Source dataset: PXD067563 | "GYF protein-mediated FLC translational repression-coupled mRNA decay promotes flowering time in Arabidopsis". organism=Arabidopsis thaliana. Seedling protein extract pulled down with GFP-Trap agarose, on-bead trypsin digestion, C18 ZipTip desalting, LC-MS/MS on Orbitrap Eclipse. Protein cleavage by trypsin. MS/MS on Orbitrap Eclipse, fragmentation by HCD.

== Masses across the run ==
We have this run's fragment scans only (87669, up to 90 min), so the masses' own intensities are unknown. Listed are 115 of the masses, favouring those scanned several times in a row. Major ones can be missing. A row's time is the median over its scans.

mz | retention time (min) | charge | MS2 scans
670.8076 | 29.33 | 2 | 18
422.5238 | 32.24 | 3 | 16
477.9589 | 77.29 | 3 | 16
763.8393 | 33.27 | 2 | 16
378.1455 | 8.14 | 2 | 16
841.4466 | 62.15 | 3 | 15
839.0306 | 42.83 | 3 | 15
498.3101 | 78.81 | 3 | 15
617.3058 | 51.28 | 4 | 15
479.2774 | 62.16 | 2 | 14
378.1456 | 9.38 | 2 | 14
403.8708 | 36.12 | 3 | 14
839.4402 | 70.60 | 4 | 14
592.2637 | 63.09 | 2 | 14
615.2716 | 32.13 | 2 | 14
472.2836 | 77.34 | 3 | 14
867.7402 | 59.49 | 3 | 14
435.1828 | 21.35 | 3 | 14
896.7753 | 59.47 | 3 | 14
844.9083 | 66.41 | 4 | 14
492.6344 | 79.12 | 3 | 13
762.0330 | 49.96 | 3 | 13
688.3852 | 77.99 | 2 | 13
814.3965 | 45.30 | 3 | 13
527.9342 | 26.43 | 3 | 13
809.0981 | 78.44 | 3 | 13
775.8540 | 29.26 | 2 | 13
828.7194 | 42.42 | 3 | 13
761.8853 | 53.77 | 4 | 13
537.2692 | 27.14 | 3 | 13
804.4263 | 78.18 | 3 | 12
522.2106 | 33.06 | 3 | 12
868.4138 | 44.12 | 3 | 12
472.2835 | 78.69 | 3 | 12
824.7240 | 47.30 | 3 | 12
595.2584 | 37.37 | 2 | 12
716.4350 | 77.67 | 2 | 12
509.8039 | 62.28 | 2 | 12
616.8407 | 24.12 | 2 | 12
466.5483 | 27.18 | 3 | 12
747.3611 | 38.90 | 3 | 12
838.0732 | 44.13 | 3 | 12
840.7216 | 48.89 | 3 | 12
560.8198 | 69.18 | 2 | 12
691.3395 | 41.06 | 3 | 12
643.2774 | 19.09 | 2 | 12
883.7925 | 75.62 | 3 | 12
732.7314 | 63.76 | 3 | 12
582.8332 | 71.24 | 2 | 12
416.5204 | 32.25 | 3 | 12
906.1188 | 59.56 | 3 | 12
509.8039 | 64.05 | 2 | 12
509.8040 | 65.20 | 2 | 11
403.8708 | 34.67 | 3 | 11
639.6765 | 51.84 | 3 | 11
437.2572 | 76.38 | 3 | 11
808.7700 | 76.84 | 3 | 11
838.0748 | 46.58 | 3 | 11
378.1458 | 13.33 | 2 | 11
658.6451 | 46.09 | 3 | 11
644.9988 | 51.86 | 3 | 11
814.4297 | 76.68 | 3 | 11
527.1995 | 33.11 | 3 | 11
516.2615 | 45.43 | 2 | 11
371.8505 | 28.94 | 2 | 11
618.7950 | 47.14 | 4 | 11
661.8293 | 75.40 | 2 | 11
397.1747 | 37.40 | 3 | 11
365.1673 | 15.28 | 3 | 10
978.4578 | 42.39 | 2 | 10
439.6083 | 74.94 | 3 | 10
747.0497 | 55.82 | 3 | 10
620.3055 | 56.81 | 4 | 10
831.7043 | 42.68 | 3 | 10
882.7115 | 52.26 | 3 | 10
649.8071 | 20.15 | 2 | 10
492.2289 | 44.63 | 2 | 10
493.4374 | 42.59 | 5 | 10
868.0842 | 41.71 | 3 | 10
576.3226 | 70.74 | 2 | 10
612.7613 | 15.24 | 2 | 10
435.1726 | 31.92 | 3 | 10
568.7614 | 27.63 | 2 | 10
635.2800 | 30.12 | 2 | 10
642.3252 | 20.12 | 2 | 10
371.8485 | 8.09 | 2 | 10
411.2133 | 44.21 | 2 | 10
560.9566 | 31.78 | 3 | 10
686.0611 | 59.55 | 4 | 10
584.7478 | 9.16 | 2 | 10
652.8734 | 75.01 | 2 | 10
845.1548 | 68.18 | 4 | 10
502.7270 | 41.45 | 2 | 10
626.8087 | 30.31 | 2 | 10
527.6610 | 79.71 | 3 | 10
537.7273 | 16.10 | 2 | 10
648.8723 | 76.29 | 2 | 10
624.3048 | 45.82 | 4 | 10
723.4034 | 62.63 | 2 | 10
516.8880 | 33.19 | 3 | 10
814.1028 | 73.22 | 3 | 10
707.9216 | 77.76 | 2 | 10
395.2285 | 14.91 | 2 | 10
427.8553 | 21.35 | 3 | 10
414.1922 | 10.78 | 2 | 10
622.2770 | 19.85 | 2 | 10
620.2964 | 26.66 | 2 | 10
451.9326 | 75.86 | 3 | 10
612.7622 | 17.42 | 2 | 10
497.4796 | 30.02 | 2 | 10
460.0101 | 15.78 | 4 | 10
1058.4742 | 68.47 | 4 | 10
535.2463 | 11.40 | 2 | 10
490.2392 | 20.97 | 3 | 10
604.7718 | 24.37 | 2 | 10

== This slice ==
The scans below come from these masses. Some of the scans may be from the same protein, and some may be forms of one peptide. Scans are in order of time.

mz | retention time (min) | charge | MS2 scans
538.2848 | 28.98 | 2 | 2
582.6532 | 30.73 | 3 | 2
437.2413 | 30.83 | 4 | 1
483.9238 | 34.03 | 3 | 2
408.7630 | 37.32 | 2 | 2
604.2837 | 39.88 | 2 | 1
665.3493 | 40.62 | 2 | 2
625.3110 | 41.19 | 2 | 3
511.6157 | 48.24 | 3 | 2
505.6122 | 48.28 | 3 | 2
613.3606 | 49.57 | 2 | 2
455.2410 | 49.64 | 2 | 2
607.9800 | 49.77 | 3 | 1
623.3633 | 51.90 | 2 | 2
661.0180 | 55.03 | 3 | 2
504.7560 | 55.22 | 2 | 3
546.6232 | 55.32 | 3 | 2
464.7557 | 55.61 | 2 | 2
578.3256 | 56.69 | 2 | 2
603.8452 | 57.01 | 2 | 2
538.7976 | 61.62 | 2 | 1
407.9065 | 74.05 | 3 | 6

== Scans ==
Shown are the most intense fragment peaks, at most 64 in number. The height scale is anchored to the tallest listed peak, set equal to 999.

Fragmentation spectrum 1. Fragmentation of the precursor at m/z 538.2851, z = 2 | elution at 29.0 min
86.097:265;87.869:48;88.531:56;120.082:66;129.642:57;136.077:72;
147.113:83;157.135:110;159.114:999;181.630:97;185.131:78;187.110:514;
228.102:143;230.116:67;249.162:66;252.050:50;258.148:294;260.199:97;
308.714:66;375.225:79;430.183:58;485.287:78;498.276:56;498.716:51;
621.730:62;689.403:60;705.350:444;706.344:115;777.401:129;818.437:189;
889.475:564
Ion assignments:
L/I immonium 86.10
y1 147.11
a2 159.11
b2 187.11
b3 258.15
y2 260.20
y7 818.44
y8 889.48
Leading candidate: VSAVNESEIK [very likely, 90%]

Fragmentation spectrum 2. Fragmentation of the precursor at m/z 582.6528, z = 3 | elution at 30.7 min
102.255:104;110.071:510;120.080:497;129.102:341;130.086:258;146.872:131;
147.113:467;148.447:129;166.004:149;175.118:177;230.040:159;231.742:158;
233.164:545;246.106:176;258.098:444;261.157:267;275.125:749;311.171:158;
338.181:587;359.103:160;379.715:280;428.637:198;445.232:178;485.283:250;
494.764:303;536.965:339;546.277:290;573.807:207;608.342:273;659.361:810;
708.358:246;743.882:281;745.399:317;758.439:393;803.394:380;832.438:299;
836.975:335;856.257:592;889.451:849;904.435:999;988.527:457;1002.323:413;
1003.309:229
Ion assignments:
H immonium 110.07
y1-H2O 129.10
y1-NH3 130.09
y1 147.11
b2 275.13
b7²⁺ 379.72
y9²⁺ 445.23
y10²⁺ 494.76
y16³⁺ 536.97
b5 546.28
y6 608.34
b6 659.36
b14²⁺ 708.36
b15²⁺ 743.88
y7 745.40
b7 758.44
y8 832.44
y9 889.45
y10 988.53
Leading candidate: HHASILVVGSHGYGAIK [near certain, 99%]

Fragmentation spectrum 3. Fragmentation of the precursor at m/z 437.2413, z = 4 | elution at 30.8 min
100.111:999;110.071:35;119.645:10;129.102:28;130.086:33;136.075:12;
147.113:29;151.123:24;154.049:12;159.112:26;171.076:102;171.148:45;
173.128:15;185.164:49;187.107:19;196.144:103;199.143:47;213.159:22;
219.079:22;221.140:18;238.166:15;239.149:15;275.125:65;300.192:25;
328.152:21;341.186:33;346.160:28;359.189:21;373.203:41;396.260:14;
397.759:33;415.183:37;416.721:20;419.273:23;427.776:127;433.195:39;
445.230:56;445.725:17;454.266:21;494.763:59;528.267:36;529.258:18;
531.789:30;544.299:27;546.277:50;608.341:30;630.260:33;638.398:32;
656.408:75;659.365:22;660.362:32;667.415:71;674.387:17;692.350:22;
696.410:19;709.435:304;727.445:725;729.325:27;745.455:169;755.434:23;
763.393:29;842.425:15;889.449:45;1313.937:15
The same neutral mass as scan 2, in a different charge state and at about the same time. Shared peaks include scan 2's b2, b5, b6, y1, y6, y9, y9²⁺ and y10²⁺.
Ion assignments:
H immonium 110.07
y1-H2O 129.10
y1-NH3 130.09
Y immonium 136.08
y1 147.11
b2 275.13
b3-H2O 328.15
b3 346.16
y7²⁺ 373.20
b4-H2O 415.18
y8²⁺ 416.72
b4 433.20
y9²⁺ 445.23
y10²⁺ 494.76
b5-H2O 528.27
y11²⁺ 544.30
b5 546.28
y6 608.34
b6 659.37
y9 889.45
Leading candidate: HHASILVVGSHGYGAIK [near certain, 99%]

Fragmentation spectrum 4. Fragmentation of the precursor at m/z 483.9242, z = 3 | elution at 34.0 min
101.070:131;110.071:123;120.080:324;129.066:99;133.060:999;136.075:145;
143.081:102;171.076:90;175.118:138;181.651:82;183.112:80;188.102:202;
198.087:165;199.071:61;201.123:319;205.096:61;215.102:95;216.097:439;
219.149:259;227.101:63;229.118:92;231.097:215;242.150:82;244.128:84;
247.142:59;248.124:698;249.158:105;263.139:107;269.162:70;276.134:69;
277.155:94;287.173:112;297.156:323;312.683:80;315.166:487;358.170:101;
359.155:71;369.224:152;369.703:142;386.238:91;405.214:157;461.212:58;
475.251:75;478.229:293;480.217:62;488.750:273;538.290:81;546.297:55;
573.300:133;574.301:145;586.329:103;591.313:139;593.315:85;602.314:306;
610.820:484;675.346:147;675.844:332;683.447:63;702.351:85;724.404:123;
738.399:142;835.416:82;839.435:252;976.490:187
Ion assignments:
Q immonium 101.07
H immonium 110.07
F immonium 120.08
y1 175.12
a2 219.15
b2 247.14
internal-FGA 276.13
y3 369.22
b9-H2O²⁺ 475.25
y8²⁺ 488.75
y9²⁺ 538.29
b6-H2O 593.32
y11²⁺ 602.31
y12²⁺ 675.84
y6 724.40
b8 839.44
y8 976.49
Leading candidate: VFGAVHDLQNPPR [near certain, 99%]

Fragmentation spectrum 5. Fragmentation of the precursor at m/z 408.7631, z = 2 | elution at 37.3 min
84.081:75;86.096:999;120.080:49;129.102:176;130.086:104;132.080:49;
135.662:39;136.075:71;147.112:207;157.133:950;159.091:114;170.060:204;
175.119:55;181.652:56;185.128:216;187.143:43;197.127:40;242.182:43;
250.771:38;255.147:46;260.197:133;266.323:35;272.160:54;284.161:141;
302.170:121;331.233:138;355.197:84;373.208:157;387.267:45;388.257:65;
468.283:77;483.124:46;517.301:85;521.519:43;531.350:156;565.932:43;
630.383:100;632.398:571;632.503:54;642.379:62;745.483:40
Ion assignments:
K-NH3 immonium 84.08
L/I immonium 86.10
y1-H2O 129.10
y1-NH3 130.09
y1 147.11
a2 157.13
b2 185.13
y2 260.20
internal-SLA 272.16
internal-LTS-H2O 284.16
internal-LTS 302.17
y3 331.23
b4-H2O 355.20
b4 373.21
b5-H2O 468.28
y5 531.35
y6 632.40
y7 745.48
Leading candidate: ALTSLALK [near certain, 99%]

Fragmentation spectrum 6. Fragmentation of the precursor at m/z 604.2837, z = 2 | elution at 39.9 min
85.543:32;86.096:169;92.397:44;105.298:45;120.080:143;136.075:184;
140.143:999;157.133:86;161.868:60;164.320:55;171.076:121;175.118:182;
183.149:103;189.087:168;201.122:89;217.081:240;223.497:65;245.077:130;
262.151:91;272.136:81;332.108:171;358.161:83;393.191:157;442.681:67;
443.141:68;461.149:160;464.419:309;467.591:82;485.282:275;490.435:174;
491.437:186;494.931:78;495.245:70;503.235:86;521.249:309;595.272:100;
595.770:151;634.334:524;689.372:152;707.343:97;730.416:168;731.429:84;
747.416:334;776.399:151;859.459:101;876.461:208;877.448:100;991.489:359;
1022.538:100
Ion assignments:
L/I immonium 86.10
y1 175.12
a2 189.09
b2 217.08
internal-DE 245.08
y2 262.15
b3 332.11
internal-DEL 358.16
y3 393.19
b4-H2O 443.14
b4 461.15
y4-H2O 503.24
y4 521.25
prec-H2O²⁺ 595.27
prec-NH3²⁺ 595.77
y5 634.33
y6 747.42
y7 876.46
y8 991.49
Leading candidate: TDDELLQMSR [near certain, 99%]

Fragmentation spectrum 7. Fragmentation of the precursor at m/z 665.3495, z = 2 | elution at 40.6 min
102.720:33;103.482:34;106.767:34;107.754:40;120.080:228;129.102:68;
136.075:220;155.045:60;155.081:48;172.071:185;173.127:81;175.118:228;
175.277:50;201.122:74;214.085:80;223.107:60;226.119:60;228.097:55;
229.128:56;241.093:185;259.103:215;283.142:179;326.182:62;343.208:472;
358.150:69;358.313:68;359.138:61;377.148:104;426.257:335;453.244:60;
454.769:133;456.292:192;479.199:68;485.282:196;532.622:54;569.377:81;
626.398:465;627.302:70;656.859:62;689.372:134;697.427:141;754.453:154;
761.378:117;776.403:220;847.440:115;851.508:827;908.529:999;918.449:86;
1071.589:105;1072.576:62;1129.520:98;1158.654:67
Ion assignments:
Y immonium 136.08
b2-NH3 155.05
internal-GP 155.08
b2 172.07
y1 175.12
internal-PGA 226.12
y2-NH3 229.13
b3-H2O 241.09
b3 259.10
internal-GPGA 283.14
y3-NH3 326.18
y3 343.21
y9²⁺ 426.26
y10²⁺ 454.77
y4 456.29
y5 569.38
y6 626.40
y7 697.43
y8 754.45
y9 851.51
y10 908.53
y11 1071.59
Leading candidate: GNSYGPGAGILPAR [near certain, 99%]

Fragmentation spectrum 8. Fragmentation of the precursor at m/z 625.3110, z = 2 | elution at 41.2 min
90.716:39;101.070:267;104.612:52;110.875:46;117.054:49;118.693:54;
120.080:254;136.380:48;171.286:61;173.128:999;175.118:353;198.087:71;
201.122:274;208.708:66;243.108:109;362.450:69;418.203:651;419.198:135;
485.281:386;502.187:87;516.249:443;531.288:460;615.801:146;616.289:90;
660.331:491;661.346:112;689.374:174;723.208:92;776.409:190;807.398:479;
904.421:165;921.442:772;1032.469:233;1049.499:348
Ion assignments:
Q immonium 101.07
F immonium 120.08
a2 173.13
y1 175.12
b2 201.12
internal-QN 243.11
y4 418.20
y9-H2O²⁺ 516.25
y5 531.29
y6 660.33
y7 807.40
y8-NH3 904.42
y8 921.44
y9-NH3 1032.47
y9 1049.50
Leading candidate: SLQNFEIGGER [near certain, 99%]

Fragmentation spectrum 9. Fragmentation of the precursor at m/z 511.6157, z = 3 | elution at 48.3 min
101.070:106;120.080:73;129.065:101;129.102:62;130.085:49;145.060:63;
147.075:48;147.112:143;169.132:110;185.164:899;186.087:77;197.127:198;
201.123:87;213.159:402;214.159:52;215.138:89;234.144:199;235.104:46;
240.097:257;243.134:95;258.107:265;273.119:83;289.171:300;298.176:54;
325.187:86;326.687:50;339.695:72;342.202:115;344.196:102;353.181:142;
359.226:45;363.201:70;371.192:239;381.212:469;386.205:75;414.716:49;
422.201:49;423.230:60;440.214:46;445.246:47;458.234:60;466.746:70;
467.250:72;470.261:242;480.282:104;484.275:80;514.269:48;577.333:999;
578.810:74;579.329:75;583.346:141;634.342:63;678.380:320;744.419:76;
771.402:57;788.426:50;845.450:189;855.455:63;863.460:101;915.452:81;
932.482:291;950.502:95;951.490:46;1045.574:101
Ion assignments:
Q immonium 101.07
F immonium 120.08
y1-H2O 129.10
y1-NH3 130.09
internal-SG 145.06
y1 147.11
internal-PV-CO 169.13
a2 185.16
internal-GQ 186.09
internal-PV 197.13
internal-LS 201.12
b2 213.16
internal-LE-CO 215.14
y2 234.14
internal-EQ-H2O 240.10
internal-LE 243.13
internal-EQ 258.11
internal-SGQ 273.12
y5²⁺ 289.17
internal-TPV 298.18
y6²⁺ 339.70
b3 342.20
internal-PVF 344.20
internal-LEQ-H2O 353.18
y3-H2O 363.20
internal-LEQ 371.19
y3 381.21
internal-QLSG 386.21
y8-H2O²⁺ 423.23
internal-TPVF 445.25
y9-H2O²⁺ 466.75
y9-H2O²⁺+i 467.25
b4 470.26
y4 480.28
internal-LEQL 484.28
y5 577.33
b5 583.35
y6 678.38
y7-H2O 788.43
y8-H2O 845.45
b8 855.46
y8 863.46
y9-H2O 932.48
y9 950.50
y10-H2O 1045.57
Leading candidate: VLEQLSGQTPVFSK [near certain, 99%]

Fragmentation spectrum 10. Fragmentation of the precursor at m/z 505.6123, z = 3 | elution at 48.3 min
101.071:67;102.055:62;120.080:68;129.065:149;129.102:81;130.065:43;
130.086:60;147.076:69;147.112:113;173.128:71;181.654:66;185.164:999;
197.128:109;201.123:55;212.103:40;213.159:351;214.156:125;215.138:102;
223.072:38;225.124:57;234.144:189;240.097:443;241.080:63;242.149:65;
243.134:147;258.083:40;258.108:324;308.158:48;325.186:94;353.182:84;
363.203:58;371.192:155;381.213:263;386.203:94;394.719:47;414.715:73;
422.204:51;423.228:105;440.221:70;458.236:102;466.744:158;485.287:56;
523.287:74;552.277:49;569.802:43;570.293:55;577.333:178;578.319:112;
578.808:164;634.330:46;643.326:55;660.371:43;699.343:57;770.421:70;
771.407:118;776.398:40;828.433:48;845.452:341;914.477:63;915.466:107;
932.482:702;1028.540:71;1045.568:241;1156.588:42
Against scan 9, the neutral mass is about 18.01 Da lighter. Recurring here: that scan's b2, y1, y2, y3 and y5. Shifted by that mass: scan 9's y6 to 660.37, y8 to 845.45, y9 to 932.48.
Ion assignments:
Q immonium 101.07
E immonium 102.06
F immonium 120.08
y1-H2O 129.10
y1-NH3 130.09
y1 147.11
internal-LS-CO 173.13
a2 185.16
internal-PV 197.13
internal-LS 201.12
internal-QT(-18.01) 212.10
b2 213.16
internal-QL-CO 214.16
internal-LE-CO 215.14
internal-LE-H2O 225.12
y2 234.14
internal-EQ-H2O 240.10
internal-QL 242.15
internal-LE 243.13
internal-EQ 258.11
internal-LEQ-H2O 353.18
y3-H2O 363.20
internal-LEQ 371.19
y3 381.21
y7-NH3²⁺ 386.20
y7²⁺ 394.72
y8-NH3²⁺ 414.72
y8²⁺ 423.23
y9-NH3²⁺ 458.24
y9²⁺ 466.74
y10²⁺ 523.29
y5 577.33
y11-NH3²⁺ 578.81
y12-NH3²⁺ 643.33
y6 660.37
y7-H2O 770.42
y7-NH3 771.41
y8 845.45
y9-H2O 914.48
y9 932.48
y10-NH3 1028.54
y10 1045.57
y11-NH3 1156.59
Leading candidate: VLEQLSGQT(-18.01)PVFSK [very likely, 90%]

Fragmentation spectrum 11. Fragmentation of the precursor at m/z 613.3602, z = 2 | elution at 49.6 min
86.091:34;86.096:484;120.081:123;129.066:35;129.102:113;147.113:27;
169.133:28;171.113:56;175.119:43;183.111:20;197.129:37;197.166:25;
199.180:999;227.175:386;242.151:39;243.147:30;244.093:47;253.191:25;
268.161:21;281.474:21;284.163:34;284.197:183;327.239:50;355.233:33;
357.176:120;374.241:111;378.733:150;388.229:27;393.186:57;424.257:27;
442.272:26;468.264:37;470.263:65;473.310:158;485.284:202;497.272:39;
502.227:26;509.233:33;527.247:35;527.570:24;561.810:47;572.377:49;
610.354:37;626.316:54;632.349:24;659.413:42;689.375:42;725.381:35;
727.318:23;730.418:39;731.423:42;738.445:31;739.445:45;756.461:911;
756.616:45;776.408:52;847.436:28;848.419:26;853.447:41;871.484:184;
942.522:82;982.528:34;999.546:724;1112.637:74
Ion assignments:
L/I immonium 86.10
internal-GA 129.07
y1-H2O 129.10
y1 147.11
internal-LG 171.11
a2 199.18
b2 227.18
internal-LGA 242.15
internal-GAD 244.09
internal-PSV 284.16
b3 284.20
a4 327.24
b4 355.23
internal-LGAD 357.18
y3 374.24
y7²⁺ 378.73
b5 470.26
y4 473.31
internal-PSVVN 497.27
y5 572.38
internal-PSVVNL 610.35
y6 659.41
y7-H2O 738.45
y7-NH3 739.45
y7 756.46
y8 871.48
y9 942.52
y10-NH3 982.53
y10 999.55
y11 1112.64
Leading candidate: LLGADPSVVNLK [near certain, 99%]

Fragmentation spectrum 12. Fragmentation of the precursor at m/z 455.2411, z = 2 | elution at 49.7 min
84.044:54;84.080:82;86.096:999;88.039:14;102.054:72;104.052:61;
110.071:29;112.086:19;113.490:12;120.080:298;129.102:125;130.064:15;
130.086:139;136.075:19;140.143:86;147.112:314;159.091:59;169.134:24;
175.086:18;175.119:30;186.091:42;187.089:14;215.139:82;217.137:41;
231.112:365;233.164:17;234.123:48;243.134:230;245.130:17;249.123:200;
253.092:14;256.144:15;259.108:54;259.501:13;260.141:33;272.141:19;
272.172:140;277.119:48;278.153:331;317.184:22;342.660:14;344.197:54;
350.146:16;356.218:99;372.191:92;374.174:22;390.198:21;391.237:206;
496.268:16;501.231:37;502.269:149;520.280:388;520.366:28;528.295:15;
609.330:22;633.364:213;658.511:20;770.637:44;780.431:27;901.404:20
Ion assignments:
E-H2O immonium 84.04
K-NH3 immonium 84.08
L/I immonium 86.10
a1 102.05
M immonium 104.05
F immonium 120.08
y1-H2O 129.10
y1-NH3 130.09
y1 147.11
internal-IE-CO 215.14
internal-LM-CO 217.14
internal-IE 243.13
internal-LM 245.13
a2 249.12
b2-H2O 259.11
y2-H2O 260.14
b2 277.12
y2 278.15
y5²⁺ 317.18
internal-IEL 356.22
b3-H2O 372.19
internal-ELM 374.17
b3 390.20
y3 391.24
b4-H2O 501.23
y4-H2O 502.27
y4 520.28
y5 633.36
y6 780.43
Leading candidate: EFIELMK [near certain, 99%]

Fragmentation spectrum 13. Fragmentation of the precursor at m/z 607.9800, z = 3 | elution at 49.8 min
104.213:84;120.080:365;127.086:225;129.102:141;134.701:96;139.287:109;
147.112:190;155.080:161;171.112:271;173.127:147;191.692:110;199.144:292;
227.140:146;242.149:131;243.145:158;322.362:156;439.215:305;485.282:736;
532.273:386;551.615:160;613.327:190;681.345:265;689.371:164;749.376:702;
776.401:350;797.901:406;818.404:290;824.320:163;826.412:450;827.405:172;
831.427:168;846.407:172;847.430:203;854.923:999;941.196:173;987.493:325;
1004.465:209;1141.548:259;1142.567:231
Ion assignments:
internal-GP-CO 127.09
y1-H2O 129.10
y1 147.11
internal-GP 155.08
b2 171.11
y3 439.22
y13³⁺ 532.27
y5 681.35
y12²⁺ 749.38
y13²⁺ 797.90
y6 818.40
y14²⁺ 826.41
y15-NH3²⁺ 846.41
y15²⁺ 854.92
y8 1141.55
Leading candidate: LGGPGSIVHWHLEYEK [near certain, 99%]

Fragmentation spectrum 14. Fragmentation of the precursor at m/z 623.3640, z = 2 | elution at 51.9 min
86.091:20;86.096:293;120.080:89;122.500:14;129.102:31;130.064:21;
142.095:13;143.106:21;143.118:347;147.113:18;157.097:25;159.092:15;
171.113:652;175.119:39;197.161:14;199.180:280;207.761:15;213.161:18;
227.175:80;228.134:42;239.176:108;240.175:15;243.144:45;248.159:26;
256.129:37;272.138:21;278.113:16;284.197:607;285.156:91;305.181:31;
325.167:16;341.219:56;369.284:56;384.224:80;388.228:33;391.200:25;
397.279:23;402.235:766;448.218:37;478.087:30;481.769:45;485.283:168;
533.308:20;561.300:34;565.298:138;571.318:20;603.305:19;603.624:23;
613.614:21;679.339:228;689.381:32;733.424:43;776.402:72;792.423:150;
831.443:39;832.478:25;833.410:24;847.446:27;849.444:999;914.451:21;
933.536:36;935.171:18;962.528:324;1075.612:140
Ion assignments:
L/I immonium 86.10
y1-H2O 129.10
a2 143.12
y1 147.11
b2 171.11
internal-LI-CO 199.18
internal-VL 213.16
internal-LI 227.18
internal-IN 228.13
y2 248.16
internal-PGT 256.13
internal-NY 278.11
b3 284.20
internal-GIN 285.16
y3 305.18
a4 369.28
y4-H2O 384.22
internal-INY 391.20
b4 397.28
y4 402.24
internal-GINY 448.22
y9²⁺ 481.77
y5 565.30
y6 679.34
y7 792.42
y8-H2O 831.44
y8 849.44
y9 962.53
y10 1075.61
Leading candidate: AVLIGINYPGTK [near certain, 99%]

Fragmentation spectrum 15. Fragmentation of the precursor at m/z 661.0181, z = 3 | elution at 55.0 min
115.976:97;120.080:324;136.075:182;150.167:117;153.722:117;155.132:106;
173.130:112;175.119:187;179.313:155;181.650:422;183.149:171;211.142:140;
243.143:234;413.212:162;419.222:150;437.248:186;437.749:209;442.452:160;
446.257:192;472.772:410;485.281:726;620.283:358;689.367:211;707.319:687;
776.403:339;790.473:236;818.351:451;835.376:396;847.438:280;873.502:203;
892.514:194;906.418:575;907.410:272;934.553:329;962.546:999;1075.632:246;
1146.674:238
Ion assignments:
F immonium 120.08
Y immonium 136.08
internal-PL-CO 183.15
internal-PL 211.14
b7-H2O²⁺ 437.25
b7-NH3²⁺ 437.75
b7²⁺ 446.26
b8-H2O²⁺ 472.77
y6 620.28
y7 707.32
b6 790.47
y8-NH3 818.35
y8 835.38
b7-H2O 873.50
y9 906.42
a8 934.55
b8 962.55
b9 1075.63
b10 1146.67
Leading candidate: YLRPLFTALAQSGGTEEK [very likely, 90%]

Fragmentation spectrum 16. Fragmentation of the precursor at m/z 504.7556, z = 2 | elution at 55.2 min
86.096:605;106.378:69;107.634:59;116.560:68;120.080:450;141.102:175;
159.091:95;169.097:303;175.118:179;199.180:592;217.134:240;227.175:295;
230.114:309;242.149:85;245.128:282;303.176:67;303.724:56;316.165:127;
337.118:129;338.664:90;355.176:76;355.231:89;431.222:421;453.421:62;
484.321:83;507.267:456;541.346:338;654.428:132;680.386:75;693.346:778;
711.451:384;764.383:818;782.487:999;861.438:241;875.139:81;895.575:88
Ion assignments: none
Leading candidate: no peptide assigned

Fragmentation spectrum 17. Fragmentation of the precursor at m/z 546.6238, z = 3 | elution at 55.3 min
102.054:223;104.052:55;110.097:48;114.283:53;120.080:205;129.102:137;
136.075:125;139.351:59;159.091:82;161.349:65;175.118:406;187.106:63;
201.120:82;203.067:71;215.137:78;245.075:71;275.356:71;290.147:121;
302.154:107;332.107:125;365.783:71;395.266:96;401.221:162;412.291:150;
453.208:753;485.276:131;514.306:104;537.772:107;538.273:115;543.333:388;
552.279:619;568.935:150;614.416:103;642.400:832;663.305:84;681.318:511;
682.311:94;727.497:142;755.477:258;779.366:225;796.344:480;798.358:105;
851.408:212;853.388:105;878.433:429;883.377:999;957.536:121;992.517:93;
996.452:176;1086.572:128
Ion assignments:
E immonium 102.05
M immonium 104.05
Y immonium 136.08
y1 175.12
internal-SD 203.07
internal-DE 245.08
y2 290.15
internal-GIM 302.15
internal-SDE 332.11
b4-NH3 395.27
internal-GIMV 401.22
b4 412.29
y3 453.21
b5 543.33
y4 552.28
b6 642.40
y5-H2O 663.31
y5 681.32
b7 755.48
y6 796.34
y7 883.38
b9 957.54
y8 996.45
b10 1086.57
Leading candidate: KLGIMVISDEVYDR [near certain, 99%]

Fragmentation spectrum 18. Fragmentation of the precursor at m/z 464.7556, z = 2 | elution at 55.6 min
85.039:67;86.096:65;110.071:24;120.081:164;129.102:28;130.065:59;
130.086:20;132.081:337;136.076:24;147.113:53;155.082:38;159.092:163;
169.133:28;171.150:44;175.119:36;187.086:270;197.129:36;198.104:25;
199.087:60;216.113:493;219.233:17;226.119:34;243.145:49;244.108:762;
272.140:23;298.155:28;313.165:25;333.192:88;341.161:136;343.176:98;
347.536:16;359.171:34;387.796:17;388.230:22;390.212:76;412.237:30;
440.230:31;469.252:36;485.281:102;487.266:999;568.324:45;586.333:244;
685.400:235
Ion assignments:
y1-H2O 129.10
y1-NH3 130.09
y1 147.11
internal-PG 155.08
W immonium 159.09
internal-VP-CO 169.13
internal-VP 197.13
a2 216.11
b2 244.11
y2 333.19
internal-PGW 341.16
b3 343.18
y3 390.21
internal-VPGW 440.23
y4-H2O 469.25
y4 487.27
y5 586.33
y6 685.40
Leading candidate: GWVVPGWK [near certain, 99%]

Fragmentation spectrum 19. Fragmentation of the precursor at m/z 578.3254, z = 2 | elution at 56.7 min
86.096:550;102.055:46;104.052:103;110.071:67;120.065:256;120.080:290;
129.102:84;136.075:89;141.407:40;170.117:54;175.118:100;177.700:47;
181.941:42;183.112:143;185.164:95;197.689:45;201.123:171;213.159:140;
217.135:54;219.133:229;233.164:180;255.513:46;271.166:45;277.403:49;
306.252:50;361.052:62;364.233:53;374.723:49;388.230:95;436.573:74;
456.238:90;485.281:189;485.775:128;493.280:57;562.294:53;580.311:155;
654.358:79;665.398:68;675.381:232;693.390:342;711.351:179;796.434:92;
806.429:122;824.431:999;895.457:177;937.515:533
Ion assignments:
L/I immonium 86.10
y1-H2O 102.06
M immonium 104.05
H immonium 110.07
y1 120.07
internal-LV-CO 185.16
y2-H2O 201.12
internal-LV 213.16
y2 219.13
b3 364.23
y8-H2O²⁺ 456.24
b4 493.28
b5-H2O 562.29
b5 580.31
a6 665.40
b6-H2O 675.38
b6 693.39
a7 796.43
b7 824.43
b8 937.52
Leading candidate: LLHESLMLVT [near certain, 99%]

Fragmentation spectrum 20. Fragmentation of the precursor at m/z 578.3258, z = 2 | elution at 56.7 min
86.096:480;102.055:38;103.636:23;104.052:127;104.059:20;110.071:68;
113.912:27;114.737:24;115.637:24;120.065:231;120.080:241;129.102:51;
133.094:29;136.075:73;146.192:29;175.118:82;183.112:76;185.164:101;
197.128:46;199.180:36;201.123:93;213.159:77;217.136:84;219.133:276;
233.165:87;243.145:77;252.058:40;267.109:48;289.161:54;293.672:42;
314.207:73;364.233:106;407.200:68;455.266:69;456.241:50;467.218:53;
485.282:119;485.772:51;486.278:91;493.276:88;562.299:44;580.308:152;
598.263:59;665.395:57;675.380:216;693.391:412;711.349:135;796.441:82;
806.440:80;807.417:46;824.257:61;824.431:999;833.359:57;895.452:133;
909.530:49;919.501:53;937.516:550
The same precursor as scan 19 and at about the same time. The peaks in common include that scan's b3, b4, b5, b6, b7, b8, y1 and y2.
Ion assignments:
L/I immonium 86.10
y1-H2O 102.06
M immonium 104.05
H immonium 110.07
y1 120.07
internal-LV-CO 185.16
a2 199.18
y2-H2O 201.12
internal-LV 213.16
y2 219.13
internal-HE 267.11
y3-H2O 314.21
b3 364.23
b4 493.28
b5-H2O 562.30
b5 580.31
a6 665.40
b6-H2O 675.38
b6 693.39
a7 796.44
b7 824.43
b8-H2O 919.50
b8 937.52
Leading candidate: LLHESLMLVT [near certain, 99%]

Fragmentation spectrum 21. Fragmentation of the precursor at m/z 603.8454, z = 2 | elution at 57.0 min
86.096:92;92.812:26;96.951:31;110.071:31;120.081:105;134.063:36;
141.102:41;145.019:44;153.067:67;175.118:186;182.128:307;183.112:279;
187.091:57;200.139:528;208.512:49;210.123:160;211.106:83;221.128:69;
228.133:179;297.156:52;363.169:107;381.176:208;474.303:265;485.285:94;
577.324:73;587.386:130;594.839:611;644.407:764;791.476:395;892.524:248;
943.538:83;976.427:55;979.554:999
Ion assignments:
L/I immonium 86.10
F immonium 120.08
y1 175.12
a2 200.14
b2-H2O 210.12
b2-NH3 211.11
b2 228.13
b3-H2O 297.16
y4 474.30
y5 587.39
prec-H2O²⁺ 594.84
y6 644.41
y7 791.48
y8 892.52
y9 979.55
Leading candidate: QVSTFGLSLVR [near certain, 99%]

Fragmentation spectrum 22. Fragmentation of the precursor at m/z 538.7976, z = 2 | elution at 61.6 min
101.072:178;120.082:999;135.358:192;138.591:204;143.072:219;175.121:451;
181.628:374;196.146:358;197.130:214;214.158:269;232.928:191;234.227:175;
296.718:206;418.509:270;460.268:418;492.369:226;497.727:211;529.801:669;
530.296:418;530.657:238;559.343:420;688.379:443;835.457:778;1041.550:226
Ion assignments:
a1 101.07
F immonium 120.08
y1 175.12
a2 214.16
y3 460.27
prec-H2O²⁺ 529.80
prec-NH3²⁺ 530.30
y4 559.34
y5 688.38
y6 835.46
Leading candidate: QLFEVWVR [near certain, 99%]

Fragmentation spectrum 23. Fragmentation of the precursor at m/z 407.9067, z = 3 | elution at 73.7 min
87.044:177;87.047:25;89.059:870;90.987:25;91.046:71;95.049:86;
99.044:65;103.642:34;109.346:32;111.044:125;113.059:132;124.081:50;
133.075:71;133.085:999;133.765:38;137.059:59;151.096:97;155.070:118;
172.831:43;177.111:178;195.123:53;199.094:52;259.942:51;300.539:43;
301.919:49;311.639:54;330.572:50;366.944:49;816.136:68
Ion assignments: none
Leading candidate: no reliable match

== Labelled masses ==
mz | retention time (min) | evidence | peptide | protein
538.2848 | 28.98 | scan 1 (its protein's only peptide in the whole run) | VSAVNESEIK | UBP11 (rests on one peptide)
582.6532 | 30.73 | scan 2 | HHASILVVGSHGYGAIK | UspA domain-containing protein (A0A5S9X7V0)
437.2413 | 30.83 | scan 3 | HHASILVVGSHGYGAIK | UspA domain-containing protein (A0A5S9X7V0)
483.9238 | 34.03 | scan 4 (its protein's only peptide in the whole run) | VFGAVHDLQNPPR | EXLB1 (rests on one peptide)
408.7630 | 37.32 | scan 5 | ALTSLALK | RPL12A (or a close relative)
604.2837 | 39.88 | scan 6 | TDDELLQMSR | CARA
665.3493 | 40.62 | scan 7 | GNSYGPGAGILPAR | SUR1
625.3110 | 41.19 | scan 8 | SLQNFEIGGER | FUM1
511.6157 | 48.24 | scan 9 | VLEQLSGQTPVFSK | RPL11A (or a close relative)
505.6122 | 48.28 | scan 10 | VLEQLSGQT(-18.01)PVFSK | RPL11A (or a close relative)
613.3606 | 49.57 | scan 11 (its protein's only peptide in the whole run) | LLGADPSVVNLK | ISPF (rests on one peptide)
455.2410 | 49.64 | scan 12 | EFIELMK | CARA
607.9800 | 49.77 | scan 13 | LGGPGSIVHWHLEYEK | MLP28
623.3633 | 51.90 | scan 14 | AVLIGINYPGTK | AMC4 (or a close relative)
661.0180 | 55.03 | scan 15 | YLRPLFTALAQSGGTEEK | LKHA4
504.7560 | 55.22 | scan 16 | unknown | -
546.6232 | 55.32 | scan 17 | KLGIMVISDEVYDR | SUR1
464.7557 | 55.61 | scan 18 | GWVVPGWK | SUR1
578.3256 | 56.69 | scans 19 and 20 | LLHESLMLVT | FUM1 (or a close relative)
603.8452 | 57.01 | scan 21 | QVSTFGLSLVR | PPC1 (or a close relative)
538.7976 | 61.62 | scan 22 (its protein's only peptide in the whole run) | QLFEVWVR | At1g26460 (rests on one peptide)
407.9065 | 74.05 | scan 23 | unknown | -

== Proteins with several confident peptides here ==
- Scans 6 and 12: 2 peptides of Carbamoyl phosphate synthase small chain, chloroplastic (CARA, Q9LVW7). These scans cover residues 192-201 and 418-424 of its 430 residues.
- Scans 7, 17 and 18: 3 peptides of S-alkyl-thiohydroximate lyase SUR1 (SUR1, Q9SIV0). These scans cover residues 101-114, 235-248 and 277-284 of its 462 residues.
- Scans 8, 19 and 20: 2 peptides of Fumarate hydratase 1, mitochondrial (FUM1, P93033). These scans cover residues 57-67 and 429-438 of its 492 residues. 1 of the peptides could also come from a close relative.